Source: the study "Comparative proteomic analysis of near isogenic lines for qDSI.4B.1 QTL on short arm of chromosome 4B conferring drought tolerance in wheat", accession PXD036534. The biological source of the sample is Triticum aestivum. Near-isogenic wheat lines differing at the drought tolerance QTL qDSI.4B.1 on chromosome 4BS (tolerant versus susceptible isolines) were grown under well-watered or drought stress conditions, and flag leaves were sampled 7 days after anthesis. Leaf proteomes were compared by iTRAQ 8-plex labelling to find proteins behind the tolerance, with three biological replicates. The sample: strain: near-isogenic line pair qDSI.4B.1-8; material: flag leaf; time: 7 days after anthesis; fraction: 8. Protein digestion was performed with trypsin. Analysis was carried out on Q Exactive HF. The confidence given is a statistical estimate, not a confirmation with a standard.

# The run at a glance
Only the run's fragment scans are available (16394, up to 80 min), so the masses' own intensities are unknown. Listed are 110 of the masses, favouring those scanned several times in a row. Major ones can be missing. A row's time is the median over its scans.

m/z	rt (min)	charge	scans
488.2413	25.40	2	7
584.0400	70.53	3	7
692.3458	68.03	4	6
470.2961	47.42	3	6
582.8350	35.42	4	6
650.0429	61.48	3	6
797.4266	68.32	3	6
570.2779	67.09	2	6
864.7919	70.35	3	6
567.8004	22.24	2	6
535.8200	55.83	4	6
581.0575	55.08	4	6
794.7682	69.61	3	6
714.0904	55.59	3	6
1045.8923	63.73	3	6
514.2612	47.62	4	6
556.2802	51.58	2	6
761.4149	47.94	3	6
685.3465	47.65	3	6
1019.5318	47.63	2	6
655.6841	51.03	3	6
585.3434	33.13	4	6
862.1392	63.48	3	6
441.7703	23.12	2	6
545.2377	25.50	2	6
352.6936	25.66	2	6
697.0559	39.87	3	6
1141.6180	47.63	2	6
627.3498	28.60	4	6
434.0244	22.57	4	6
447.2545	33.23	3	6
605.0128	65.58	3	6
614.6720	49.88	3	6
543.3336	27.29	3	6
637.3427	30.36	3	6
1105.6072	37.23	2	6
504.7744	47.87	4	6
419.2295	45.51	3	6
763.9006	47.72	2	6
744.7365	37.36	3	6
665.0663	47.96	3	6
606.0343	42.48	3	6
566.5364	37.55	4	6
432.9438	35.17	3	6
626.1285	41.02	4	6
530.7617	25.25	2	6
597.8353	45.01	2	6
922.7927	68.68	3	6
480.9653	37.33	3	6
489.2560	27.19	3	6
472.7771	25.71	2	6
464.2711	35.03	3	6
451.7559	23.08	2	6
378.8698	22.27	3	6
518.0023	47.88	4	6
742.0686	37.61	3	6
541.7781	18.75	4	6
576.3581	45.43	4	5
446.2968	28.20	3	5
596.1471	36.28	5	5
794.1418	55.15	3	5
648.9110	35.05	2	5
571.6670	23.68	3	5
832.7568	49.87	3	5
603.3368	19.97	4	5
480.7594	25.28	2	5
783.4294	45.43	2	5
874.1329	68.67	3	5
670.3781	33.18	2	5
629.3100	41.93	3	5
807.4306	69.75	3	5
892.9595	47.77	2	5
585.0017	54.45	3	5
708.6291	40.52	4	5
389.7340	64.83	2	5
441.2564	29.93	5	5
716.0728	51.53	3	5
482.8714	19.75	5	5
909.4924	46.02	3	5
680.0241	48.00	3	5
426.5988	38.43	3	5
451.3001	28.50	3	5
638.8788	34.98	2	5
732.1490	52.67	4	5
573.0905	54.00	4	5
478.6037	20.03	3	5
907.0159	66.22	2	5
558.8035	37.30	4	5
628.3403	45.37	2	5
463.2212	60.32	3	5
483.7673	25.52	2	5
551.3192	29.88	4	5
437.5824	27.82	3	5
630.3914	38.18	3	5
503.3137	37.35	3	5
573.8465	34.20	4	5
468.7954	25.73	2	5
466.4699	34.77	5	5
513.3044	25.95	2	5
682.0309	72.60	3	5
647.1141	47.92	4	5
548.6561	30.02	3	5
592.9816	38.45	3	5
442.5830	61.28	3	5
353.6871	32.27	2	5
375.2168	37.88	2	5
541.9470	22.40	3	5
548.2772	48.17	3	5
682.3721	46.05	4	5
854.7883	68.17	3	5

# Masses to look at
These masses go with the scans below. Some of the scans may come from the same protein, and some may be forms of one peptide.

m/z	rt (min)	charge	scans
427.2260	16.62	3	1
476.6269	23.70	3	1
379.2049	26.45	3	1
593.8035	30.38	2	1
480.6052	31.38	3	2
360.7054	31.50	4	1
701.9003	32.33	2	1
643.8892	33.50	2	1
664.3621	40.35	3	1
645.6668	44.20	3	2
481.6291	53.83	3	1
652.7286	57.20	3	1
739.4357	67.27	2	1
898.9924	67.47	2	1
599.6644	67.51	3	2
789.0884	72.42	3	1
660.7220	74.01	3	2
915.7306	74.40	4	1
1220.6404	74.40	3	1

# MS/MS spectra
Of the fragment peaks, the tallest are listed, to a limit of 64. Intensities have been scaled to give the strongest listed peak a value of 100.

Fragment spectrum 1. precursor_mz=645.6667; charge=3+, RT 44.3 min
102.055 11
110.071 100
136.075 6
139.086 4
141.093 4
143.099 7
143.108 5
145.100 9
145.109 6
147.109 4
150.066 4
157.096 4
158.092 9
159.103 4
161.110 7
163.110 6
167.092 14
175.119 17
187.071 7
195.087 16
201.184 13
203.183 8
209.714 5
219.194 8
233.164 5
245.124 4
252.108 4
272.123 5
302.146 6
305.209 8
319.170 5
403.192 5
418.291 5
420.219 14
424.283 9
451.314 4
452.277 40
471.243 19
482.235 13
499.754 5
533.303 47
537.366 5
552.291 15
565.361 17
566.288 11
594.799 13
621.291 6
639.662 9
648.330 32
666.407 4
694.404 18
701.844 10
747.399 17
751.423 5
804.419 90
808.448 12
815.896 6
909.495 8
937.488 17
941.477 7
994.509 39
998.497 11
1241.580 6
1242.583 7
Putative IDs: {"[iTRAQ8plex]-FLEGGEGHGVDITGSR": "firm"}
Peak annotations:
102.055 11 imm. E
110.071 100 imm. H
136.075 6 ?
139.086 4 ?
141.093 4 ?
143.099 7 ?
143.108 5 ?
145.100 9 ?
145.109 6 ?
147.109 4 ?
150.066 4 ?
157.096 4 int. GV
158.092 9 y1-NH3
159.103 4 ?
161.110 7 ?
163.110 6 ?
167.092 14 int. GH-CO
175.119 17 y1
187.071 7 int. EG
195.087 16 int. GH
201.184 13 ?
203.183 8 ?
209.714 5 ?
219.194 8 ?
233.164 5 ?
245.124 4 y2-NH3
252.108 4 int. GHG
272.123 5 int. GVD
302.146 6 y3-NH3
305.209 8 whole tag
319.170 5 y3
403.192 5 y4-NH3
418.291 5 ?
420.219 14 y4
424.283 9 a1
451.314 4 ?
452.277 40 b1
471.243 19 y9++
482.235 13 ?
499.754 5 y10++
533.303 47 y5
537.366 5 a2
552.291 15 ?
565.361 17 b2
566.288 11 b8++
594.799 13 b9++
621.291 6 y13++
639.662 9 precursor-H2O+++
648.330 32 y6
666.407 4 a3
694.404 18 b3
701.844 10 b11++
747.399 17 y7
751.423 5 b4
804.419 90 y8
808.448 12 b5
815.896 6 ?
909.495 8 a6
937.488 17 b6
941.477 7 y9
994.509 39 b7
998.497 11 y10
1241.580 6 y13
1242.583 7 y13 isotope

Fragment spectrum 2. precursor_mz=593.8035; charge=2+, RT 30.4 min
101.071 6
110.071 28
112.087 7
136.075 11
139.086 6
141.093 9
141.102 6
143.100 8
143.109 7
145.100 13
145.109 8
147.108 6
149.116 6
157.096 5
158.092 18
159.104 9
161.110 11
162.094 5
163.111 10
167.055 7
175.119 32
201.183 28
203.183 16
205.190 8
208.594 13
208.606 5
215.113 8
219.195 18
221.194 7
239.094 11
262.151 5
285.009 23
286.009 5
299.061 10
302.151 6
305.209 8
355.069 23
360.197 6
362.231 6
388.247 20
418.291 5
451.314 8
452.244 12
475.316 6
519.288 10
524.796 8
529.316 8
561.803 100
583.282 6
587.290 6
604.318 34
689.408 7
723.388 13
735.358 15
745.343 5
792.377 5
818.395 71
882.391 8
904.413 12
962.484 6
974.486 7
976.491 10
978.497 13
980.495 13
Putative IDs: {"[iTRAQ8plex]-M[Oxidation]MPFGAGR": "tentative"}
Peak annotations:
101.071 6 ?
110.071 28 ?
112.087 7 imm. R-NH3
136.075 11 ?
139.086 6 ?
141.093 9 ?
141.102 6 ?
143.100 8 ?
143.109 7 ?
145.100 13 ?
145.109 8 ?
147.108 6 ?
149.116 6 ?
157.096 5 ?
158.092 18 y1-NH3
159.104 9 ?
161.110 11 ?
162.094 5 ?
163.111 10 ?
167.055 7 ?
175.119 32 y1
201.183 28 ?
203.183 16 ?
205.190 8 ?
208.594 13 ?
208.606 5 ?
215.113 8 y2-NH3
219.195 18 ?
221.194 7 ?
239.094 11 ?
262.151 5 ?
285.009 23 ?
286.009 5 ?
299.061 10 ?
302.151 6 ?
305.209 8 whole tag
355.069 23 ?
360.197 6 y4
362.231 6 ?
388.247 20 ?
418.291 5 ?
451.314 8 ?
452.244 12 b1
475.316 6 ?
519.288 10 b2-CH4SO
524.796 8 ?
529.316 8 ?
561.803 100 precursor-CH4SO++
583.282 6 b2
587.290 6 y6-NH3
604.318 34 y6
689.408 7 ?
723.388 13 ?
735.358 15 y7
745.343 5 ?
792.377 5 ?
818.395 71 ?
882.391 8 ?
904.413 12 ?
962.484 6 ?
974.486 7 ?
976.491 10 ?
978.497 13 ?
980.495 13 ?

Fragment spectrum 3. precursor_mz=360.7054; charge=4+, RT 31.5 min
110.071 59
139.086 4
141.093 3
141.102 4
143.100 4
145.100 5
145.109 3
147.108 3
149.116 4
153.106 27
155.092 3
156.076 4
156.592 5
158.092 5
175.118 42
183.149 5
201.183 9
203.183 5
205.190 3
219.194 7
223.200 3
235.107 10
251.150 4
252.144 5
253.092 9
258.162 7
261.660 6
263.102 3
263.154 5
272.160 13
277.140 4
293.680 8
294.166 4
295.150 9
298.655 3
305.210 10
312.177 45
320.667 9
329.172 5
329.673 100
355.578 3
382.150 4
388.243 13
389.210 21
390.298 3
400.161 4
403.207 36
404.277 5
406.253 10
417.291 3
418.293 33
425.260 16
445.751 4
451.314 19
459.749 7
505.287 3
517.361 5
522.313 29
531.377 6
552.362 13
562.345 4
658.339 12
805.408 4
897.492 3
Putative IDs: {"[iTRAQ8plex]-THDFLPIHR": "firm"}
Peak annotations:
110.071 59 imm. H
139.086 4 ?
141.093 3 ?
141.102 4 ?
143.100 4 ?
145.100 5 ?
145.109 3 ?
147.108 3 ?
149.116 4 ?
153.106 27 ?
155.092 3 ?
156.076 4 ?
156.592 5 y2++
158.092 5 y1-NH3
175.118 42 y1
183.149 5 ?
201.183 9 ?
203.183 5 ?
205.190 3 ?
219.194 7 ?
223.200 3 ?
235.107 10 int. DF-CO
251.150 4 int. IH
252.144 5 ?
253.092 9 int. HD
258.162 7 ?
261.660 6 y4++
263.102 3 int. DF
263.154 5 b2-H2O++
272.160 13 b2++
277.140 4 ?
293.680 8 ?
294.166 4 y2-H2O
295.150 9 y2-NH3
298.655 3 ?
305.210 10 whole tag
312.177 45 y2
320.667 9 b3-H2O++
329.172 5 ?
329.673 100 b3++
355.578 3 ?
382.150 4 ?
388.243 13 ?
389.210 21 ?
390.298 3 ?
400.161 4 int. HDF
403.207 36 b4++
404.277 5 ?
406.253 10 b1
417.291 3 ?
418.293 33 ?
425.260 16 y3
445.751 4 ?
451.314 19 ?
459.749 7 b5++
505.287 3 y4-NH3
517.361 5 ?
522.313 29 y4
531.377 6 ?
552.362 13 ?
562.345 4 ?
658.339 12 b3
805.408 4 b4
897.492 3 y7

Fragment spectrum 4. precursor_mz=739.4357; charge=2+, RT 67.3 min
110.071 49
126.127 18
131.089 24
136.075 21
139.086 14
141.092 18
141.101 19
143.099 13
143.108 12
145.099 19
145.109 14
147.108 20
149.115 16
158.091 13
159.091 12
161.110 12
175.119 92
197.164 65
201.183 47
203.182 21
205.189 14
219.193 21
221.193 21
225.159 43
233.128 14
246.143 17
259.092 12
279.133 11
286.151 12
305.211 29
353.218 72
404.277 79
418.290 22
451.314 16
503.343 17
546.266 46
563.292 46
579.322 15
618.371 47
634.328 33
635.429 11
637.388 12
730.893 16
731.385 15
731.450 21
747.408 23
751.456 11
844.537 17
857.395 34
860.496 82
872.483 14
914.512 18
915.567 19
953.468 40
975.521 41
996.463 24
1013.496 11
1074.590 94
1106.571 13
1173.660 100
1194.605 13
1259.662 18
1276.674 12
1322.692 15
Putative IDs: {"[iTRAQ8plex]-VVDLLAPYQR": "firm"}
Peak annotations:
110.071 49 ?
126.127 18 ?
131.089 24 ?
136.075 21 imm. Y
139.086 14 ?
141.092 18 ?
141.101 19 ?
143.099 13 ?
143.108 12 ?
145.099 19 ?
145.109 14 ?
147.108 20 ?
149.115 16 ?
158.091 13 y1-NH3
159.091 12 ?
161.110 12 ?
175.119 92 y1
197.164 65 ?
201.183 47 ?
203.182 21 ?
205.189 14 ?
219.193 21 ?
221.193 21 ?
225.159 43 ?
233.128 14 ?
246.143 17 ?
259.092 12 ?
279.133 11 ?
286.151 12 y2-NH3
305.211 29 whole tag
353.218 72 ?
404.277 79 b1
418.290 22 ?
451.314 16 ?
503.343 17 b2
546.266 46 y4-NH3
563.292 46 y4
579.322 15 ?
618.371 47 b3
634.328 33 y5
635.429 11 ?
637.388 12 ?
730.893 16 ?
731.385 15 ?
731.450 21 b4
747.408 23 y6
751.456 11 ?
844.537 17 b5
857.395 34 ?
860.496 82 y7
872.483 14 ?
914.512 18 ?
915.567 19 b6
953.468 40 ?
975.521 41 y8
996.463 24 ?
1013.496 11 ?
1074.590 94 y9
1106.571 13 ?
1173.660 100 ?
1194.605 13 ?
1259.662 18 ?
1276.674 12 ?
1322.692 15 ?

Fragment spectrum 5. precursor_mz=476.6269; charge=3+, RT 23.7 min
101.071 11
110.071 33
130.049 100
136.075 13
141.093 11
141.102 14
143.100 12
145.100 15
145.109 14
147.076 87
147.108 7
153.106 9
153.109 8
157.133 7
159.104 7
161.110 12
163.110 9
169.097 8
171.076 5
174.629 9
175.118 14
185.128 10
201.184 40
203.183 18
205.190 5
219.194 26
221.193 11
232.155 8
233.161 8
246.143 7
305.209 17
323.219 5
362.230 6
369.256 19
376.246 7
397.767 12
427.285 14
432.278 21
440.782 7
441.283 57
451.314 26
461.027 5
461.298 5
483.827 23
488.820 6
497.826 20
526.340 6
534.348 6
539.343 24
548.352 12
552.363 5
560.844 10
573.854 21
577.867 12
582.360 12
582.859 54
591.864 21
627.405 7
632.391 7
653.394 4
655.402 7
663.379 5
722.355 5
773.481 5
Putative IDs: {"[iTRAQ8plex]-K[iTRAQ8plex]GSITSVQ": "firm"}
Peak annotations:
101.071 11 imm. Q
110.071 33 ?
130.049 100 y1-NH3
136.075 13 ?
141.093 11 ?
141.102 14 ?
143.100 12 ?
145.100 15 ?
145.109 14 ?
147.076 87 y1
147.108 7 ?
153.106 9 ?
153.109 8 ?
157.133 7 ?
159.104 7 ?
161.110 12 ?
163.110 9 ?
169.097 8 ?
171.076 5 ?
174.629 9 ?
175.118 14 ?
185.128 10 ?
201.184 40 ?
203.183 18 ?
205.190 5 ?
219.194 26 ?
221.193 11 ?
232.155 8 ?
233.161 8 ?
246.143 7 y2
305.209 17 whole tag
323.219 5 ?
362.230 6 ?
369.256 19 b1++
376.246 7 ?
397.767 12 b2++
427.285 14 ?
432.278 21 b3-H2O++
440.782 7 ?
441.283 57 b3++
451.314 26 ?
461.027 5 ?
461.298 5 ?
483.827 23 ?
488.820 6 b4-H2O++
497.826 20 b4++
526.340 6 ?
534.348 6 ?
539.343 24 b5-H2O++
548.352 12 b5++
552.363 5 ?
560.844 10 ?
573.854 21 ?
577.867 12 ?
582.360 12 ?
582.859 54 b6-H2O++
591.864 21 b6++
627.405 7 ?
632.391 7 b7-H2O++
653.394 4 ?
655.402 7 ?
663.379 5 ?
722.355 5 ?
773.481 5 ?

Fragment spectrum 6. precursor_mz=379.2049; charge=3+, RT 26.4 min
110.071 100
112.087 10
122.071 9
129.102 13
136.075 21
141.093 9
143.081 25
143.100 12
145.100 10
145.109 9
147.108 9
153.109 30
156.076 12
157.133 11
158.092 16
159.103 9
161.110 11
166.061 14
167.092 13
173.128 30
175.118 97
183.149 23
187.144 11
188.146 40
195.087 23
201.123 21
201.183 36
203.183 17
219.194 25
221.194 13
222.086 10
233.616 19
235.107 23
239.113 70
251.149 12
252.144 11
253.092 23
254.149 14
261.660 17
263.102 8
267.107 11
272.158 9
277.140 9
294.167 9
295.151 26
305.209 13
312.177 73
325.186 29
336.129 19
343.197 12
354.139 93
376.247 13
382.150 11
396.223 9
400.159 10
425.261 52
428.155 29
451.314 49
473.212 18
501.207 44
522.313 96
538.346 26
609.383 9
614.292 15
Relative to scan 3, this peptide measures about 304.20 Da lighter. Shared peaks include scan 3's y1, y2, y3, y4 and y4++. Shifted by that mass: scan 3's b3 to 354.139, b4 to 501.207.
Putative IDs: {"THDFLPIHR": "firm"}
Peak annotations:
110.071 100 imm. H
112.087 10 imm. R-NH3
122.071 9 ?
129.102 13 ?
136.075 21 ?
141.093 9 ?
143.081 25 ?
143.100 12 ?
145.100 10 ?
145.109 9 ?
147.108 9 ?
153.109 30 ?
156.076 12 ?
157.133 11 ?
158.092 16 y1-NH3
159.103 9 ?
161.110 11 ?
166.061 14 ?
167.092 13 ?
173.128 30 ?
175.118 97 y1
183.149 23 ?
187.144 11 ?
188.146 40 ?
195.087 23 ?
201.123 21 ?
201.183 36 ?
203.183 17 ?
219.194 25 ?
221.194 13 ?
222.086 10 ?
233.616 19 ?
235.107 23 int. DF-CO
239.113 70 b2
251.149 12 int. IH
252.144 11 ?
253.092 23 int. HD
254.149 14 ?
261.660 17 y4++
263.102 8 int. DF
267.107 11 ?
272.158 9 ?
277.140 9 ?
294.167 9 y2-H2O
295.151 26 y2-NH3
305.209 13 ?
312.177 73 y2
325.186 29 ?
336.129 19 b3-H2O
343.197 12 ?
354.139 93 b3
376.247 13 ?
382.150 11 ?
396.223 9 ?
400.159 10 int. HDF
425.261 52 y3
428.155 29 ?
451.314 49 ?
473.212 18 a4
501.207 44 b4
522.313 96 y4
538.346 26 ?
609.383 9 ?
614.292 15 b5

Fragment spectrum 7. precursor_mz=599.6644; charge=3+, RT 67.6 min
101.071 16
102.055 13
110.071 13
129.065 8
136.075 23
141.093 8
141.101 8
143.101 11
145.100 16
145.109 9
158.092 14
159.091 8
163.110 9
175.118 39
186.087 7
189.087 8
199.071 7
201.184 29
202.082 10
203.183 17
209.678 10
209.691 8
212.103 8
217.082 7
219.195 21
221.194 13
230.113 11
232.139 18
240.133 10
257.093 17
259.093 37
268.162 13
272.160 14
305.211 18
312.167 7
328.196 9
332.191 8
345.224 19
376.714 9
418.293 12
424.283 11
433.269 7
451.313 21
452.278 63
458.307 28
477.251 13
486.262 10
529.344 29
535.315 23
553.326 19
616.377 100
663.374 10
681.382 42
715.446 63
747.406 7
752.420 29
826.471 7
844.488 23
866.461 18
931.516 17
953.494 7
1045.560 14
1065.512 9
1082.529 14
Putative IDs: {"[iTRAQ8plex]-FTQANSEVSALLGR": "firm"}
Peak annotations:
101.071 16 imm. Q
102.055 13 imm. E
110.071 13 ?
129.065 8 ?
136.075 23 ?
141.093 8 ?
141.101 8 ?
143.101 11 ?
145.100 16 ?
145.109 9 ?
158.092 14 y1-NH3
159.091 8 ?
163.110 9 ?
175.118 39 y1
186.087 7 int. AN
189.087 8 int. SE-CO
199.071 7 int. SE-H2O
201.184 29 ?
202.082 10 int. NS
203.183 17 ?
209.678 10 ?
209.691 8 ?
212.103 8 int. TQ-H2O
217.082 7 int. SE
219.195 21 ?
221.194 13 ?
230.113 11 int. TQ
232.139 18 y2
240.133 10 ?
257.093 17 ?
259.093 37 ?
268.162 13 ?
272.160 14 int. SAL
305.211 18 whole tag
312.167 7 ?
328.196 9 y3-NH3
332.191 8 ?
345.224 19 y3
376.714 9 ?
418.293 12 ?
424.283 11 a1
433.269 7 ?
451.313 21 ?
452.278 63 b1
458.307 28 y4
477.251 13 ?
486.262 10 ?
529.344 29 y5
535.315 23 b2-H2O
553.326 19 b2
616.377 100 y6
663.374 10 b3-H2O
681.382 42 b3
715.446 63 y7
747.406 7 ?
752.420 29 b4
826.471 7 y8-H2O
844.488 23 y8
866.461 18 b5
931.516 17 y9
953.494 7 b6
1045.560 14 y10
1065.512 9 b7-NH3
1082.529 14 b7

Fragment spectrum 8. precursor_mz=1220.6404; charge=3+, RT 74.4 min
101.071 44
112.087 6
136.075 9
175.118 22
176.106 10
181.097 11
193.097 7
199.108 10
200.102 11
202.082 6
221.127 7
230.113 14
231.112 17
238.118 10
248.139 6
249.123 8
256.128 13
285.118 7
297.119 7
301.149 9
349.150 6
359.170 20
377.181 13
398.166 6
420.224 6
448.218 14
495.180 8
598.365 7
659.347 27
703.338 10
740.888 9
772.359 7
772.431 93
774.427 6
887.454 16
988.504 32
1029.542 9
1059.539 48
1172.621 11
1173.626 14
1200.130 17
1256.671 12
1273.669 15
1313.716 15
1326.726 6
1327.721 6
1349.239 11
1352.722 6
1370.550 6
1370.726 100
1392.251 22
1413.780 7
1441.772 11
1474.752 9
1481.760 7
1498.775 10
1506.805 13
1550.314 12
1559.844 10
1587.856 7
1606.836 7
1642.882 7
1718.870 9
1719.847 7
Putative IDs: {"FTQANSEVSALLGRIPSAVGYQPTLATDLGGLQER": "firm"}
Peak annotations:
101.071 44 imm. Q
112.087 6 imm. R-NH3
136.075 9 imm. Y
175.118 22 y1
176.106 10 ?
181.097 11 int. PT-H2O
193.097 7 ?
199.108 10 int. PT
200.102 11 int. QA
202.082 6 int. NS
221.127 7 a2
230.113 14 int. TQ
231.112 17 b2-H2O
238.118 10 int. PSA-H2O
248.139 6 ?
249.123 8 b2
256.128 13 int. PSA
285.118 7 ?
297.119 7 ?
301.149 9 int. TQA
349.150 6 int. GYQ
359.170 20 b3-H2O
377.181 13 b3
398.166 6 ?
420.224 6 a4
448.218 14 b4
495.180 8 ?
598.365 7 ?
659.347 27 y6
703.338 10 ?
740.888 9 y14-H2O++
772.359 7 ?
772.431 93 y7
774.427 6 ?
887.454 16 y8
988.504 32 y9
1029.542 9 ?
1059.539 48 y10
1172.621 11 y11
1173.626 14 y11 isotope
1200.130 17 y23++
1256.671 12 y24++
1273.669 15 y12
1313.716 15 ?
1326.726 6 ?
1327.721 6 ?
1349.239 11 ?
1352.722 6 y13-H2O
1370.550 6 ?
1370.726 100 y13
1392.251 22 y27++
1413.780 7 ?
1441.772 11 y28++
1474.752 9 b14
1481.760 7 y14-NH3
1498.775 10 y14
1506.805 13 ?
1550.314 12 ?
1559.844 10 a15
1587.856 7 b15
1606.836 7 y31++
1642.882 7 ?
1718.870 9 y16
1719.847 7 ?

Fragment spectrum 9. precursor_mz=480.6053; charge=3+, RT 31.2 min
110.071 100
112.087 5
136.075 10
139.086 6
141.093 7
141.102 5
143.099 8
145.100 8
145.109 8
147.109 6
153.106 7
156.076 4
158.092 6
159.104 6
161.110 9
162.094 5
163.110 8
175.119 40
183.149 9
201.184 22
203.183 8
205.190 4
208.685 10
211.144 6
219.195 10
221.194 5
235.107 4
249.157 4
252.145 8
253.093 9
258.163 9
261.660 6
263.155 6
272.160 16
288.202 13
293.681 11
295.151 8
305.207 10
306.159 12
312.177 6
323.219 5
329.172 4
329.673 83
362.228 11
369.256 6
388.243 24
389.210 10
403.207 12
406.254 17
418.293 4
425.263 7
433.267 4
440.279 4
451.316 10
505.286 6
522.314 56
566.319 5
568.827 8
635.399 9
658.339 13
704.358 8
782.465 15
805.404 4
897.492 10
Same neutral mass as scan 3, in a different charge state and at about the same time. Recurring here: scan 3's b4, b4++, y1, y2, y3, y4, y4++ and y7.
Putative IDs: {"[iTRAQ8plex]-THDFLPIHR": "firm"}
Peak annotations:
110.071 100 imm. H
112.087 5 imm. R-NH3
136.075 10 ?
139.086 6 ?
141.093 7 ?
141.102 5 ?
143.099 8 ?
145.100 8 ?
145.109 8 ?
147.109 6 ?
153.106 7 ?
156.076 4 ?
158.092 6 y1-NH3
159.104 6 ?
161.110 9 ?
162.094 5 ?
163.110 8 ?
175.119 40 y1
183.149 9 int. LP-CO
201.184 22 ?
203.183 8 ?
205.190 4 ?
208.685 10 ?
211.144 6 int. LP
219.195 10 ?
221.194 5 ?
235.107 4 ?
249.157 4 ?
252.145 8 ?
253.093 9 int. HD
258.163 9 ?
261.660 6 y4++
263.155 6 b2-H2O++
272.160 16 b2++
288.202 13 ?
293.681 11 ?
295.151 8 y2-NH3
305.207 10 ?
306.159 12 ?
312.177 6 y2
323.219 5 ?
329.172 4 ?
329.673 83 b3++
362.228 11 ?
369.256 6 ?
388.243 24 ?
389.210 10 ?
403.207 12 b4++
406.254 17 b1
418.293 4 ?
425.263 7 y3
433.267 4 ?
440.279 4 ?
451.316 10 ?
505.286 6 y4-NH3
522.314 56 y4
566.319 5 ?
568.827 8 ?
635.399 9 y5
658.339 13 b3
704.358 8 ?
782.465 15 y6
805.404 4 b4
897.492 10 y7

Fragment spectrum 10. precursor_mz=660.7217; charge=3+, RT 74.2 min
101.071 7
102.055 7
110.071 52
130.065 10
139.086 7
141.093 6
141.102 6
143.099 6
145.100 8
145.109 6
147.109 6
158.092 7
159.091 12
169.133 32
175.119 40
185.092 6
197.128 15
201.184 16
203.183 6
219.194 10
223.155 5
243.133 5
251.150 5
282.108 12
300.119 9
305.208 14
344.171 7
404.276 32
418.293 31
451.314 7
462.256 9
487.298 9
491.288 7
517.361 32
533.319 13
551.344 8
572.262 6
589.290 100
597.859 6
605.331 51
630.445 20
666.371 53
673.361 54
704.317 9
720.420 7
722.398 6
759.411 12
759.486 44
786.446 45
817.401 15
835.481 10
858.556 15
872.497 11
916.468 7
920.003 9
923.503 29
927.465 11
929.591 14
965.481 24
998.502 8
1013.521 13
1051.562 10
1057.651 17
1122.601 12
Putative IDs: {"[iTRAQ8plex]-LVLEVAQHLGENVVR": "firm"}
Peak annotations:
101.071 7 imm. Q
102.055 7 imm. E
110.071 52 imm. H
130.065 10 ?
139.086 7 ?
141.093 6 ?
141.102 6 ?
143.099 6 ?
145.100 8 ?
145.109 6 ?
147.109 6 ?
158.092 7 y1-NH3
159.091 12 ?
169.133 32 ?
175.119 40 y1
185.092 6 ?
197.128 15 ?
201.184 16 ?
203.183 6 ?
219.194 10 ?
223.155 5 int. HL-CO
243.133 5 int. LE
251.150 5 int. HL
282.108 12 ?
300.119 9 ?
305.208 14 ?
344.171 7 ?
404.276 32 ?
418.293 31 b1
451.314 7 ?
462.256 9 y8++
487.298 9 y4
491.288 7 ?
517.361 32 b2
533.319 13 ?
551.344 8 ?
572.262 6 ?
589.290 100 ?
597.859 6 b8++
605.331 51 ?
630.445 20 b3
666.371 53 ?
673.361 54 y6
704.317 9 ?
720.420 7 ?
722.398 6 ?
759.411 12 ?
759.486 44 b4
786.446 45 y7
817.401 15 ?
835.481 10 ?
858.556 15 b5
872.497 11 ?
916.468 7 ?
920.003 9 ?
923.503 29 y8
927.465 11 ?
929.591 14 b6
965.481 24 ?
998.502 8 ?
1013.521 13 ?
1051.562 10 y9
1057.651 17 b7
1122.601 12 y10

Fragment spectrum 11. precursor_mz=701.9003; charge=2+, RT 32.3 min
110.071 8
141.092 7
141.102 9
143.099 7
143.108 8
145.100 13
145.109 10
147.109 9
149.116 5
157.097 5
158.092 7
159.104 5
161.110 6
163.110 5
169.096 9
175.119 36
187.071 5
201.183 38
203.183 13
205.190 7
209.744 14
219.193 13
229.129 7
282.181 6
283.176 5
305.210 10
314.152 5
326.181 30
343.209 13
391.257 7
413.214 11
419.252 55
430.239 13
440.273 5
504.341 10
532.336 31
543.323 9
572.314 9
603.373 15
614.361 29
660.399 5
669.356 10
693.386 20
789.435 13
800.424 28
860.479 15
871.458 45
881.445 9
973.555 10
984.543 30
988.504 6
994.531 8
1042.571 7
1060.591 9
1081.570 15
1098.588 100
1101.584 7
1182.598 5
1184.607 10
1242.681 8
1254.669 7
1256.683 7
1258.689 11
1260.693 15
Putative IDs: {"[iTRAQ8plex]-NLAGEALSPAR": "firm"}
Peak annotations:
110.071 8 ?
141.092 7 ?
141.102 9 int. PA-CO
143.099 7 ?
143.108 8 ?
145.100 13 ?
145.109 10 ?
147.109 9 ?
149.116 5 ?
157.097 5 ?
158.092 7 y1-NH3
159.104 5 ?
161.110 6 ?
163.110 5 ?
169.096 9 int. PA
175.119 36 y1
187.071 5 int. GE
201.183 38 ?
203.183 13 ?
205.190 7 ?
209.744 14 ?
219.193 13 ?
229.129 7 y2-NH3
282.181 6 ?
283.176 5 ?
305.210 10 whole tag
314.152 5 ?
326.181 30 y3-NH3
343.209 13 y3
391.257 7 a1
413.214 11 y4-NH3
419.252 55 b1
430.239 13 y4
440.273 5 ?
504.341 10 a2
532.336 31 b2
543.323 9 y5
572.314 9 ?
603.373 15 b3
614.361 29 y6
660.399 5 b4
669.356 10 ?
693.386 20 precursor-NH3++
789.435 13 b5
800.424 28 y8
860.479 15 b6
871.458 45 y9
881.445 9 ?
973.555 10 b7
984.543 30 y10
988.504 6 ?
994.531 8 ?
1042.571 7 b8-H2O
1060.591 9 b8
1081.570 15 ?
1098.588 100 ?
1101.584 7 ?
1182.598 5 ?
1184.607 10 ?
1242.681 8 ?
1254.669 7 ?
1256.683 7 ?
1258.689 11 ?
1260.693 15 ?

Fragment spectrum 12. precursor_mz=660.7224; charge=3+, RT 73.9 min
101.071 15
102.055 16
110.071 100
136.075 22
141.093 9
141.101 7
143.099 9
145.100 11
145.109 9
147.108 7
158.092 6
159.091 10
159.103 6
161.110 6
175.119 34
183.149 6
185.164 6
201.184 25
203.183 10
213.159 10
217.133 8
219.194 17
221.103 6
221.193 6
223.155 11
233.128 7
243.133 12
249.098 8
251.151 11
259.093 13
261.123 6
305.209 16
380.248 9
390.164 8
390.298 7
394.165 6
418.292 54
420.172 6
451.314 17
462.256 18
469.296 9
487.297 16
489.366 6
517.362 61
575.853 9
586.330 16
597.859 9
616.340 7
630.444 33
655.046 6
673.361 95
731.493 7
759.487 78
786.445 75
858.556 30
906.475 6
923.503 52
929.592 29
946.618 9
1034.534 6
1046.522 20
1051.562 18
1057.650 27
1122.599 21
The same precursor as scan 10 and at about the same time. Recurring here: that scan's y1, y4, y6, y7, y8, y8++, y9 and y10.
Putative IDs: {"[iTRAQ8plex]-LVLEVAQHLGENVVR": "firm"}
Peak annotations:
101.071 15 imm. Q
102.055 16 imm. E
110.071 100 imm. H
136.075 22 ?
141.093 9 ?
141.101 7 ?
143.099 9 ?
145.100 11 ?
145.109 9 ?
147.108 7 ?
158.092 6 y1-NH3
159.091 10 ?
159.103 6 ?
161.110 6 ?
175.119 34 y1
183.149 6 ?
185.164 6 int. VL-CO
201.184 25 ?
203.183 10 ?
213.159 10 int. VL
217.133 8 ?
219.194 17 ?
221.103 6 ?
221.193 6 ?
223.155 11 int. HL-CO
233.128 7 ?
243.133 12 int. LE
249.098 8 ?
251.151 11 int. HL
259.093 13 ?
261.123 6 ?
305.209 16 ?
380.248 9 ?
390.164 8 ?
390.298 7 a1
394.165 6 ?
418.292 54 b1
420.172 6 ?
451.314 17 ?
462.256 18 y8++
469.296 9 ?
487.297 16 y4
489.366 6 a2
517.362 61 b2
575.853 9 ?
586.330 16 ?
597.859 9 b8++
616.340 7 y5
630.444 33 b3
655.046 6 precursor-NH3+++
673.361 95 y6
731.493 7 a4
759.487 78 b4
786.445 75 y7
858.556 30 b5
906.475 6 y8-NH3
923.503 52 y8
929.592 29 b6
946.618 9 ?
1034.534 6 y9-NH3
1046.522 20 ?
1051.562 18 y9
1057.650 27 b7
1122.599 21 y10

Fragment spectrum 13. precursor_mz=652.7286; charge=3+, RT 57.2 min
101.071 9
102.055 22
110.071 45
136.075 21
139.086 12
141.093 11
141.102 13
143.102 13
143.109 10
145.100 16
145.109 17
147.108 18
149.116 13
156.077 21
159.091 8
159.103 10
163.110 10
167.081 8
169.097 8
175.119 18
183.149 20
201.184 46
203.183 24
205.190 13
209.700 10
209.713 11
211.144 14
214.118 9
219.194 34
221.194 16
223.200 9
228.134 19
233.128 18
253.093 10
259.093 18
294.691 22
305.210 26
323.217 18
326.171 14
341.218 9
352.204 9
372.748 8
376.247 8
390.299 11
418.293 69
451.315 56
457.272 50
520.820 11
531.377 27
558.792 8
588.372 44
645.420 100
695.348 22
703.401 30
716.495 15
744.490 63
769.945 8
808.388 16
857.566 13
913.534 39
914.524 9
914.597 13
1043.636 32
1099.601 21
Putative IDs: {"[iTRAQ8plex]-IINVIGEPIDHK[iTRAQ8plex]": "firm"}
Peak annotations:
101.071 9 ?
102.055 22 imm. E
110.071 45 imm. H
136.075 21 ?
139.086 12 ?
141.093 11 ?
141.102 13 ?
143.102 13 ?
143.109 10 ?
145.100 16 ?
145.109 17 ?
147.108 18 ?
149.116 13 ?
156.077 21 ?
159.091 8 ?
159.103 10 ?
163.110 10 ?
167.081 8 ?
169.097 8 ?
175.119 18 ?
183.149 20 int. PI-CO
201.184 46 ?
203.183 24 ?
205.190 13 ?
209.700 10 ?
209.713 11 ?
211.144 14 int. PI
214.118 9 int. NV
219.194 34 ?
221.194 16 ?
223.200 9 ?
228.134 19 int. IN
233.128 18 ?
253.093 10 int. DH
259.093 18 ?
294.691 22 y2++
305.210 26 whole tag
323.217 18 ?
326.171 14 int. PID
341.218 9 ?
352.204 9 y3++
372.748 8 ?
376.247 8 ?
390.299 11 a1
418.293 69 b1
451.315 56 y1
457.272 50 y5++
520.820 11 ?
531.377 27 b2
558.792 8 ?
588.372 44 y2
645.420 100 b3
695.348 22 ?
703.401 30 y3
716.495 15 a4
744.490 63 b4
769.945 8 y11++
808.388 16 ?
857.566 13 b5
913.534 39 y5
914.524 9 ?
914.597 13 b6
1043.636 32 b7
1099.601 21 y7

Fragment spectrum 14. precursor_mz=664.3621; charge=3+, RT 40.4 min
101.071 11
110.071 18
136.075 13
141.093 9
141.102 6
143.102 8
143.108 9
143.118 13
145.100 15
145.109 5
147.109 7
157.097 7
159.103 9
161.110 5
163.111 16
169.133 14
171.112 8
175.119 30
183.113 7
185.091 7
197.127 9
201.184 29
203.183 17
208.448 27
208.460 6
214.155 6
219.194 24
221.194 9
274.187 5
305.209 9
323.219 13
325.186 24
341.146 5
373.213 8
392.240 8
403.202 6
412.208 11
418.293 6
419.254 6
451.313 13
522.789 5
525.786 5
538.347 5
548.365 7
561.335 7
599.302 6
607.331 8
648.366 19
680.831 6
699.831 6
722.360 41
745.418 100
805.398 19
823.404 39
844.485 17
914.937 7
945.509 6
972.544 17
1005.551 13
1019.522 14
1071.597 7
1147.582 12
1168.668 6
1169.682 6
Putative IDs: {"[iTRAQ8plex]-SSQDTPVQVPSSSVLR": "firm"}
Peak annotations:
101.071 11 imm. Q
110.071 18 ?
136.075 13 ?
141.093 9 ?
141.102 6 ?
143.102 8 ?
143.108 9 ?
143.118 13 ?
145.100 15 ?
145.109 5 ?
147.109 7 ?
157.097 7 int. PS-CO
159.103 9 ?
161.110 5 ?
163.111 16 ?
169.133 14 int. PV-CO
171.112 8 ?
175.119 30 y1
183.113 7 ?
185.091 7 int. PS
197.127 9 int. PV
201.184 29 ?
203.183 17 ?
208.448 27 ?
208.460 6 ?
214.155 6 ?
219.194 24 ?
221.194 9 ?
274.187 5 ?
305.209 9 ?
323.219 13 ?
325.186 24 int. PVQ
341.146 5 ?
373.213 8 y7++
392.240 8 b1
403.202 6 ?
412.208 11 ?
418.293 6 ?
419.254 6 ?
451.313 13 ?
522.789 5 ?
525.786 5 ?
538.347 5 ?
548.365 7 ?
561.335 7 y5
599.302 6 ?
607.331 8 b3
648.366 19 y6
680.831 6 ?
699.831 6 ?
722.360 41 b4
745.418 100 y7
805.398 19 b5-H2O
823.404 39 b5
844.485 17 y8
914.937 7 ?
945.509 6 ?
972.544 17 y9
1005.551 13 ?
1019.522 14 b7
1071.597 7 y10
1147.582 12 b8
1168.668 6 y11
1169.682 6 y11 isotope

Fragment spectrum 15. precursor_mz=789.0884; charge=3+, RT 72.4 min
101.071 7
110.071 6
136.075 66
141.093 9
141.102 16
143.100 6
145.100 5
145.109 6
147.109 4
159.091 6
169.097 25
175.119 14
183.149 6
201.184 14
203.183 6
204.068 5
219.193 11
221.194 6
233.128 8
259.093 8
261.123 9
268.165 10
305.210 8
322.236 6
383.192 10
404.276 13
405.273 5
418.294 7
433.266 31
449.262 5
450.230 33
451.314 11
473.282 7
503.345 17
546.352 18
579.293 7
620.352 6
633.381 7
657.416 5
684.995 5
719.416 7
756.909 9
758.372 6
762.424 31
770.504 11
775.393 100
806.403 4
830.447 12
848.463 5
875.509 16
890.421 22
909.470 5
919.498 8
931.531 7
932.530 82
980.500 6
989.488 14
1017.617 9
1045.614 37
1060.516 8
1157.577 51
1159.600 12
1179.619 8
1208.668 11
Putative IDs: {"[iTRAQ8plex]-QISELGIYPAVDPLDSTSR": "firm"}
Peak annotations:
101.071 7 imm. Q
110.071 6 ?
136.075 66 imm. Y
141.093 9 ?
141.102 16 int. PA-CO
143.100 6 ?
145.100 5 ?
145.109 6 ?
147.109 4 ?
159.091 6 ?
169.097 25 int. PA
175.119 14 y1
183.149 6 ?
201.184 14 ?
203.183 6 ?
204.068 5 ?
219.193 11 ?
221.194 6 ?
233.128 8 int. YP-CO
259.093 8 ?
261.123 9 int. YP
268.165 10 int. PAV
305.210 8 whole tag
322.236 6 ?
383.192 10 int. PAVD
404.276 13 ?
405.273 5 a1
418.294 7 ?
433.266 31 b1
449.262 5 ?
450.230 33 y4
451.314 11 ?
473.282 7 ?
503.345 17 ?
546.352 18 b2
579.293 7 y11++
620.352 6 ?
633.381 7 b3
657.416 5 ?
684.995 5 ?
719.416 7 ?
756.909 9 ?
758.372 6 y7-NH3
762.424 31 b4
770.504 11 ?
775.393 100 y7
806.403 4 ?
830.447 12 ?
848.463 5 ?
875.509 16 b5
890.421 22 y8
909.470 5 ?
919.498 8 ?
931.531 7 ?
932.530 82 b6
980.500 6 ?
989.488 14 y9
1017.617 9 a7
1045.614 37 b7
1060.516 8 y10
1157.577 51 y11
1159.600 12 ?
1179.619 8 ?
1208.668 11 b8

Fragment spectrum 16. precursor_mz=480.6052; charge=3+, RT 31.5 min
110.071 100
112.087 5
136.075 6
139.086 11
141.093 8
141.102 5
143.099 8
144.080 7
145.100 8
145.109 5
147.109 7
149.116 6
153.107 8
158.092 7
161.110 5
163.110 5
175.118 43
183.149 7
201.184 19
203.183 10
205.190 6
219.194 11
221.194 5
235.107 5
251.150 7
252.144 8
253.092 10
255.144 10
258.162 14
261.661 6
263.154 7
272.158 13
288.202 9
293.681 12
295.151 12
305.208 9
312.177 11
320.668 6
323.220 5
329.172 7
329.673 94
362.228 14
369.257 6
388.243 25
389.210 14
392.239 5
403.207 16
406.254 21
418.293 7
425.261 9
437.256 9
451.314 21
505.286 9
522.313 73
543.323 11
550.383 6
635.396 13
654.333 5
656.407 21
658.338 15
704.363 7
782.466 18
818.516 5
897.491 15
The same precursor as scan 9 and at about the same time. The peaks in common include that scan's y1, y2, y3, y4, y4++, y5, y6 and y7.
Putative IDs: {"[iTRAQ8plex]-THDFLPIHR": "firm"}
Peak annotations:
110.071 100 imm. H
112.087 5 imm. R-NH3
136.075 6 ?
139.086 11 ?
141.093 8 ?
141.102 5 ?
143.099 8 ?
144.080 7 ?
145.100 8 ?
145.109 5 ?
147.109 7 ?
149.116 6 ?
153.107 8 ?
158.092 7 y1-NH3
161.110 5 ?
163.110 5 ?
175.118 43 y1
183.149 7 ?
201.184 19 ?
203.183 10 ?
205.190 6 ?
219.194 11 ?
221.194 5 ?
235.107 5 ?
251.150 7 int. IH
252.144 8 ?
253.092 10 int. HD
255.144 10 ?
258.162 14 ?
261.661 6 y4++
263.154 7 b2-H2O++
272.158 13 ?
288.202 9 ?
293.681 12 ?
295.151 12 y2-NH3
305.208 9 ?
312.177 11 y2
320.668 6 b3-H2O++
323.220 5 ?
329.172 7 ?
329.673 94 b3++
362.228 14 ?
369.257 6 ?
388.243 25 ?
389.210 14 ?
392.239 5 ?
403.207 16 b4++
406.254 21 ?
418.293 7 ?
425.261 9 y3
437.256 9 ?
451.314 21 ?
505.286 9 y4-NH3
522.313 73 y4
543.323 11 b2
550.383 6 ?
635.396 13 y5
654.333 5 ?
656.407 21 ?
658.338 15 b3
704.363 7 ?
782.466 18 y6
818.516 5 ?
897.491 15 y7

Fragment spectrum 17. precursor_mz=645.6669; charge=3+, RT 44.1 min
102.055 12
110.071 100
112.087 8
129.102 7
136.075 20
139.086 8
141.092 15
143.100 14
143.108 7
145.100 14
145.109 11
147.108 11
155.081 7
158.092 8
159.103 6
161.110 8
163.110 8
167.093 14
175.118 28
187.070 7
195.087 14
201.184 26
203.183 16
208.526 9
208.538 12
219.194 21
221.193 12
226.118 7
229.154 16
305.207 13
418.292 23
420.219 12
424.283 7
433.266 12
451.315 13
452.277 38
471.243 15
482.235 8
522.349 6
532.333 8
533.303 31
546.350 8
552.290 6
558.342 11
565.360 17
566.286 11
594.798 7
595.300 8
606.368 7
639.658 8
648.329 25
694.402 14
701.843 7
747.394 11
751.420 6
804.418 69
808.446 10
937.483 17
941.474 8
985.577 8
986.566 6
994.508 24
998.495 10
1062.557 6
Same precursor as scan 1 and at about the same time. Shared peaks include that scan's y4, y5, y6, y7, y8, y9, y9++ and y10.
Putative IDs: {"[iTRAQ8plex]-FLEGGEGHGVDITGSR": "firm"}
Peak annotations:
102.055 12 imm. E
110.071 100 imm. H
112.087 8 imm. R-NH3
129.102 7 ?
136.075 20 ?
139.086 8 ?
141.092 15 ?
143.100 14 ?
143.108 7 ?
145.100 14 ?
145.109 11 ?
147.108 11 ?
155.081 7 ?
158.092 8 y1-NH3
159.103 6 ?
161.110 8 ?
163.110 8 ?
167.093 14 int. GH-CO
175.118 28 y1
187.070 7 int. EG
195.087 14 int. GH
201.184 26 ?
203.183 16 ?
208.526 9 ?
208.538 12 ?
219.194 21 ?
221.193 12 ?
226.118 7 ?
229.154 16 ?
305.207 13 ?
418.292 23 ?
420.219 12 y4
424.283 7 a1
433.266 12 ?
451.315 13 ?
452.277 38 b1
471.243 15 y9++
482.235 8 ?
522.349 6 ?
532.333 8 ?
533.303 31 y5
546.350 8 ?
552.290 6 ?
558.342 11 ?
565.360 17 b2
566.286 11 b8++
594.798 7 b9++
595.300 8 b9++ isotope
606.368 7 ?
639.658 8 precursor-H2O+++
648.329 25 y6
694.402 14 b3
701.843 7 b11++
747.394 11 y7
751.420 6 b4
804.418 69 y8
808.446 10 b5
937.483 17 b6
941.474 8 y9
985.577 8 ?
986.566 6 ?
994.508 24 b7
998.495 10 y10
1062.557 6 ?

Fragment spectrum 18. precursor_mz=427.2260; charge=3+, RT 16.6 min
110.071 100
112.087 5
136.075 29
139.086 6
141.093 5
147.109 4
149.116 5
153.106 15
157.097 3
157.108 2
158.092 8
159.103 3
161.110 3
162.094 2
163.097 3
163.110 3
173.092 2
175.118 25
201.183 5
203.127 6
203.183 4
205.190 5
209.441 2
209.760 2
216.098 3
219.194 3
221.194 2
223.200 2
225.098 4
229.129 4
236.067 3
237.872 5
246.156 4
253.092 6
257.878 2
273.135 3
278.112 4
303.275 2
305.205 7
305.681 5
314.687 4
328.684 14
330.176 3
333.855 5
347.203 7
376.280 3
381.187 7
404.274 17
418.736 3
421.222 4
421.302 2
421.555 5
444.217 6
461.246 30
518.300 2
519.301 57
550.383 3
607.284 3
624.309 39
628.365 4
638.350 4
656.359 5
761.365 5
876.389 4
Putative IDs: {"[iTRAQ8plex]-VDHYNTAR": "firm"}
Peak annotations:
110.071 100 imm. H
112.087 5 imm. R-NH3
136.075 29 imm. Y
139.086 6 ?
141.093 5 ?
147.109 4 ?
149.116 5 ?
153.106 15 ?
157.097 3 ?
157.108 2 y1-H2O
158.092 8 y1-NH3
159.103 3 ?
161.110 3 ?
162.094 2 ?
163.097 3 ?
163.110 3 ?
173.092 2 int. TA
175.118 25 y1
201.183 5 ?
203.127 6 ?
203.183 4 ?
205.190 5 ?
209.441 2 ?
209.760 2 ?
216.098 3 int. NT
219.194 3 ?
221.194 2 ?
223.200 2 ?
225.098 4 int. DH-CO
229.129 4 y2-NH3
236.067 3 ?
237.872 5 ?
246.156 4 y2
253.092 6 int. DH
257.878 2 ?
273.135 3 ?
278.112 4 int. YN
303.275 2 ?
305.205 7 ?
305.681 5 ?
314.687 4 ?
328.684 14 b3++
330.176 3 y3-NH3
333.855 5 ?
347.203 7 y3
376.280 3 a1
381.187 7 y6++
404.274 17 b1
418.736 3 ?
421.222 4 precursor-H2O+++
421.302 2 ?
421.555 5 precursor-NH3+++
444.217 6 y4-NH3
461.246 30 y4
518.300 2 ?
519.301 57 b2
550.383 3 ?
607.284 3 y5-NH3
624.309 39 y5
628.365 4 a3
638.350 4 b3-H2O
656.359 5 b3
761.365 5 y6
876.389 4 y7

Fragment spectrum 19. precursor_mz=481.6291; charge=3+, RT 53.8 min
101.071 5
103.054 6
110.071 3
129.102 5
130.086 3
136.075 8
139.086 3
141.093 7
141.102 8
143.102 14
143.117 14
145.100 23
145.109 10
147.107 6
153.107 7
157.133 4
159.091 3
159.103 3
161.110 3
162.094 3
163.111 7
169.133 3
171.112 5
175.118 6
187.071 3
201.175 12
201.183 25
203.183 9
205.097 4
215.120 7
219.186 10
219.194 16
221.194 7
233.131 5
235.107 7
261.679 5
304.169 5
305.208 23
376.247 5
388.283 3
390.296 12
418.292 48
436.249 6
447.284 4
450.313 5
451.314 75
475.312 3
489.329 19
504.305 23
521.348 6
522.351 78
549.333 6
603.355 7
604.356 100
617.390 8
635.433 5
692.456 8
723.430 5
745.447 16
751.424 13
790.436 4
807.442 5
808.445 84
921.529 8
Putative IDs: {"[iTRAQ8plex]-IADFGLAK[iTRAQ8plex]": "fair", "[iTRAQ8plex]-IADFGIAK[iTRAQ8plex]": "speculative", "[iTRAQ8plex]-LADFGLAK[iTRAQ8plex]": "speculative", "[iTRAQ8plex]-LADFGIAK[iTRAQ8plex]": "speculative"}
The I/L forms fit the peaks equally well.
Peak annotations (top candidate):
101.071 5 ?
103.054 6 ?
110.071 3 ?
129.102 5 ?
130.086 3 ?
136.075 8 ?
139.086 3 ?
141.093 7 ?
141.102 8 ?
143.102 14 ?
143.117 14 int. GL-CO
145.100 23 ?
145.109 10 ?
147.107 6 ?
153.107 7 ?
157.133 4 ?
159.091 3 ?
159.103 3 ?
161.110 3 ?
162.094 3 ?
163.111 7 ?
169.133 3 ?
171.112 5 int. GL
175.118 6 ?
187.071 3 int. AD
201.175 12 ?
201.183 25 ?
203.183 9 ?
205.097 4 int. FG
215.120 7 ?
219.186 10 ?
219.194 16 ?
221.194 7 ?
233.131 5 ?
235.107 7 ?
261.679 5 y2++
304.169 5 ?
305.208 23 whole tag
376.247 5 ?
388.283 3 ?
390.296 12 a1
418.292 48 b1
436.249 6 ?
447.284 4 ?
450.313 5 ?
451.314 75 y1
475.312 3 ?
489.329 19 b2
504.305 23 ?
521.348 6 ?
522.351 78 y2
549.333 6 ?
603.355 7 ?
604.356 100 b3
617.390 8 ?
635.433 5 y3
692.456 8 y4
723.430 5 a4
745.447 16 ?
751.424 13 b4
790.436 4 b5-H2O
807.442 5 ?
808.445 84 b5
921.529 8 b6

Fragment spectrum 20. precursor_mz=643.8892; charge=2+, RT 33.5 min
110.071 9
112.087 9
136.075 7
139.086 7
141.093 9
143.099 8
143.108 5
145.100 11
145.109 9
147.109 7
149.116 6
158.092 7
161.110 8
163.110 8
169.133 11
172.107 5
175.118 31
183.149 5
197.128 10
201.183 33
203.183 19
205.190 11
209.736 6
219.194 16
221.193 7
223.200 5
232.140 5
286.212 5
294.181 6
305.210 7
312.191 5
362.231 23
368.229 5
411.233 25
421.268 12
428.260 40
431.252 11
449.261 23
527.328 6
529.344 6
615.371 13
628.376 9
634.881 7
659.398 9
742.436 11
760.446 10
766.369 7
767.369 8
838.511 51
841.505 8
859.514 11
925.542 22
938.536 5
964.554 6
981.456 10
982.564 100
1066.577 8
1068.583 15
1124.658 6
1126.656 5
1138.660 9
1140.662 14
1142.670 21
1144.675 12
Putative IDs: {"[iTRAQ8plex]-GSPITVPVGR": "firm"}
Peak annotations:
110.071 9 ?
112.087 9 imm. R-NH3
136.075 7 ?
139.086 7 ?
141.093 9 ?
143.099 8 ?
143.108 5 ?
145.100 11 ?
145.109 9 ?
147.109 7 ?
149.116 6 ?
158.092 7 y1-NH3
161.110 8 ?
163.110 8 ?
169.133 11 ?
172.107 5 ?
175.118 31 y1
183.149 5 ?
197.128 10 ?
201.183 33 ?
203.183 19 ?
205.190 11 ?
209.736 6 ?
219.194 16 ?
221.193 7 ?
223.200 5 ?
232.140 5 y2
286.212 5 ?
294.181 6 int. PIT-H2O
305.210 7 whole tag
312.191 5 int. PIT
362.231 23 b1
368.229 5 ?
411.233 25 y4-NH3
421.268 12 a2
428.260 40 y4
431.252 11 b2-H2O
449.261 23 b2
527.328 6 y5
529.344 6 ?
615.371 13 ?
628.376 9 y6
634.881 7 precursor-H2O++
659.398 9 b4
742.436 11 b5-H2O
760.446 10 b5
766.369 7 ?
767.369 8 ?
838.511 51 y8
841.505 8 b6-H2O
859.514 11 b6
925.542 22 y9
938.536 5 ?
964.554 6 ?
981.456 10 ?
982.564 100 ?
1066.577 8 ?
1068.583 15 ?
1124.658 6 ?
1126.656 5 ?
1138.660 9 ?
1140.662 14 ?
1142.670 21 ?
1144.675 12 ?

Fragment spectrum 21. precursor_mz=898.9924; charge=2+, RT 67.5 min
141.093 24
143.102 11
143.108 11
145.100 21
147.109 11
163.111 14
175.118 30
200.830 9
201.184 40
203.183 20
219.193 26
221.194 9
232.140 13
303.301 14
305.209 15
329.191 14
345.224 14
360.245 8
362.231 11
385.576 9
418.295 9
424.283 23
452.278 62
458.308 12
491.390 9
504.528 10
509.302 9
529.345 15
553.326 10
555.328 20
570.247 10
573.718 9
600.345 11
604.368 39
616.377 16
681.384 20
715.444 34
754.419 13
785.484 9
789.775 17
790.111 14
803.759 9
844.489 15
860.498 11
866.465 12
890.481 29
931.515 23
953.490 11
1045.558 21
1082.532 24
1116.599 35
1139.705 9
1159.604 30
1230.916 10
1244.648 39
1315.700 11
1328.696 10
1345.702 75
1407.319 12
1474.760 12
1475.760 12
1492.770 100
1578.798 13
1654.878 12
Same neutral mass as scan 7, at another charge and at about the same time. The peaks in common include that scan's y3, y4, y5, y6, y7, y8, y9 and y10.
Putative IDs: {"[iTRAQ8plex]-FTQANSEVSALLGR": "firm"}
Peak annotations:
141.093 24 ?
143.102 11 ?
143.108 11 ?
145.100 21 ?
147.109 11 ?
163.111 14 ?
175.118 30 y1
200.830 9 ?
201.184 40 ?
203.183 20 ?
219.193 26 ?
221.194 9 ?
232.140 13 y2
303.301 14 ?
305.209 15 whole tag
329.191 14 ?
345.224 14 y3
360.245 8 ?
362.231 11 ?
385.576 9 ?
418.295 9 ?
424.283 23 a1
452.278 62 b1
458.308 12 y4
491.390 9 ?
504.528 10 ?
509.302 9 ?
529.345 15 y5
553.326 10 b2
555.328 20 ?
570.247 10 ?
573.718 9 ?
600.345 11 ?
604.368 39 ?
616.377 16 y6
681.384 20 b3
715.444 34 y7
754.419 13 ?
785.484 9 ?
789.775 17 ?
790.111 14 ?
803.759 9 ?
844.489 15 y8
860.498 11 ?
866.465 12 b5
890.481 29 precursor-NH3++
931.515 23 y9
953.490 11 b6
1045.558 21 y10
1082.532 24 b7
1116.599 35 y11
1139.705 9 ?
1159.604 30 ?
1230.916 10 ?
1244.648 39 y12
1315.700 11 ?
1328.696 10 ?
1345.702 75 y13
1407.319 12 ?
1474.760 12 ?
1475.760 12 ?
1492.770 100 ?
1578.798 13 ?
1654.878 12 ?

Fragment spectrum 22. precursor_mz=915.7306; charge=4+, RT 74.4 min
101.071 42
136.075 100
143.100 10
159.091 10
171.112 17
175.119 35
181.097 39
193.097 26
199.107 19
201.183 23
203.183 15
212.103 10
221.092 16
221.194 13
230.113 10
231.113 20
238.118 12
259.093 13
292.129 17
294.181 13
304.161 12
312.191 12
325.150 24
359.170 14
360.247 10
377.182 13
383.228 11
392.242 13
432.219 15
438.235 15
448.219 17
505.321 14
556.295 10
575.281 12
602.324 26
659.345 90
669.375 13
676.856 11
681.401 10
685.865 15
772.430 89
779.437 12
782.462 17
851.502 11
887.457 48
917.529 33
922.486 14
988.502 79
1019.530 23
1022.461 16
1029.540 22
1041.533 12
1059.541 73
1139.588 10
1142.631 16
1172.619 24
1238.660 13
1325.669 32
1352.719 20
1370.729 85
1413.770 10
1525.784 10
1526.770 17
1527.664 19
Same neutral mass as scan 8, in a different charge state and at about the same time. The peaks in common include scan 8's y1, y6, y7, y8, y9, y10, y11 and y13.
Putative IDs: {"FTQANSEVSALLGRIPSAVGYQPTLATDLGGLQER": "good"}
Peak annotations:
101.071 42 imm. Q
136.075 100 imm. Y
143.100 10 ?
159.091 10 ?
171.112 17 int. LG
175.119 35 y1
181.097 39 int. PT-H2O
193.097 26 int. GY-CO
199.107 19 int. PT
201.183 23 ?
203.183 15 ?
212.103 10 int. TQ-H2O
221.092 16 int. GY
221.194 13 ?
230.113 10 int. TQ
231.113 20 b2-H2O
238.118 12 ?
259.093 13 ?
292.129 17 int. YQ
294.181 13 int. PTL-H2O
304.161 12 y2
312.191 12 int. PTL
325.150 24 ?
359.170 14 b3-H2O
360.247 10 ?
377.182 13 b3
383.228 11 int. PTLA
392.242 13 ?
432.219 15 y3
438.235 15 ?
448.219 17 b4
505.321 14 ?
556.295 10 ?
575.281 12 int. PSAVGY
602.324 26 y5
659.345 90 y6
669.375 13 ?
676.856 11 y13-H2O++
681.401 10 ?
685.865 15 y13++
772.430 89 y7
779.437 12 ?
782.462 17 ?
851.502 11 ?
887.457 48 y8
917.529 33 ?
922.486 14 ?
988.502 79 y9
1019.530 23 ?
1022.461 16 ?
1029.540 22 ?
1041.533 12 y10-H2O
1059.541 73 y10
1139.588 10 ?
1142.631 16 ?
1172.619 24 y11
1238.660 13 ?
1325.669 32 ?
1352.719 20 y13-H2O
1370.729 85 y13
1413.770 10 ?
1525.784 10 ?
1526.770 17 ?
1527.664 19 ?

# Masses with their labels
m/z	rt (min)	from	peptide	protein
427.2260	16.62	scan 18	[iTRAQ8plex]-VDHYNTAR	ATP synthase subunit beta (A0A3B5Y5K9)
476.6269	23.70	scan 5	[iTRAQ8plex]-K[iTRAQ8plex]GSITSVQ	ATP synthase subunit beta (A0A3B5Y5K9)
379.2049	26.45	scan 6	THDFLPIHR	ATP synthase subunit beta (A0A3B5Y5K9)
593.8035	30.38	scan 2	[iTRAQ8plex]-M[Oxidation]MPFGAGR (uncertain)	Cytochrome P450 (A0A3B6RIX2), if the peptide is right
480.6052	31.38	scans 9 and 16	[iTRAQ8plex]-THDFLPIHR	ATP synthase subunit beta (A0A3B5Y5K9)
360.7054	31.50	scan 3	[iTRAQ8plex]-THDFLPIHR	ATP synthase subunit beta (A0A3B5Y5K9)
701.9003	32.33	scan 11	[iTRAQ8plex]-NLAGEALSPAR	Cytochrome P450 (A0A3B6RIX2)
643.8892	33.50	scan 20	[iTRAQ8plex]-GSPITVPVGR	ATP synthase subunit beta (A0A3B5Y5K9)
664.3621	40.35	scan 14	[iTRAQ8plex]-SSQDTPVQVPSSSVLR	Receptor-like serine/threonine-protein kinase (A0A3B6D5C1)
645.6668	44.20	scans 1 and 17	[iTRAQ8plex]-FLEGGEGHGVDITGSR	Cytochrome P450 (A0A3B6RIX2)
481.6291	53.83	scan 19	[iTRAQ8plex]-IADFGLAK[iTRAQ8plex] (I or L uncertain)	Receptor-like serine/threonine-protein kinase (A0A3B6D5C1)
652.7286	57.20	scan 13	[iTRAQ8plex]-IINVIGEPIDHK[iTRAQ8plex]	ATP synthase subunit beta (A0A3B5Y5K9)
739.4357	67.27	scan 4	[iTRAQ8plex]-VVDLLAPYQR	ATP synthase subunit beta (A0A3B5Y5K9)
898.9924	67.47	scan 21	[iTRAQ8plex]-FTQANSEVSALLGR	ATP synthase subunit beta (A0A3B5Y5K9)
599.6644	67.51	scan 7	[iTRAQ8plex]-FTQANSEVSALLGR	ATP synthase subunit beta (A0A3B5Y5K9)
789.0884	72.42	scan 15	[iTRAQ8plex]-QISELGIYPAVDPLDSTSR	ATP synthase subunit beta (A0A3B5Y5K9)
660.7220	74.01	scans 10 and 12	[iTRAQ8plex]-LVLEVAQHLGENVVR	ATP synthase subunit beta (A0A3B5Y5K9)
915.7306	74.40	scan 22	FTQANSEVSALLGRIPSAVGYQPTLATDLGGLQER	ATP synthase subunit beta (A0A3B5Y5K9)
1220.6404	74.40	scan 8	FTQANSEVSALLGRIPSAVGYQPTLATDLGGLQER	ATP synthase subunit beta (A0A3B5Y5K9)

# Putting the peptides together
- Scans 1, 11 and 17: 2 peptides of Cytochrome P450 (LOC123152697, A0A3B6RIX2). These scans cover residues 153-163 and 429-444 of its 514 residues. Scan 2 may belong here too.
- Scans 3, 4, 5, 6, 7, 8, 9, 10, 12, 13, 15, 16, 18, 20, 21 and 22: 10 peptides of ATP synthase subunit beta (LOC123182954, A0A3B5Y5K9). These scans cover residues 118-132, 152-161, 167-178, 183-191, 212-221, 336-370, 376-383, 413-431 and 440-447 of its 553 residues.
- Scans 14 and 19: 2 peptides of Receptor-like serine/threonine-protein kinase (LOC123051190, A0A3B6D5C1). These scans cover residues 86-101 and 667-674 of its 817 residues.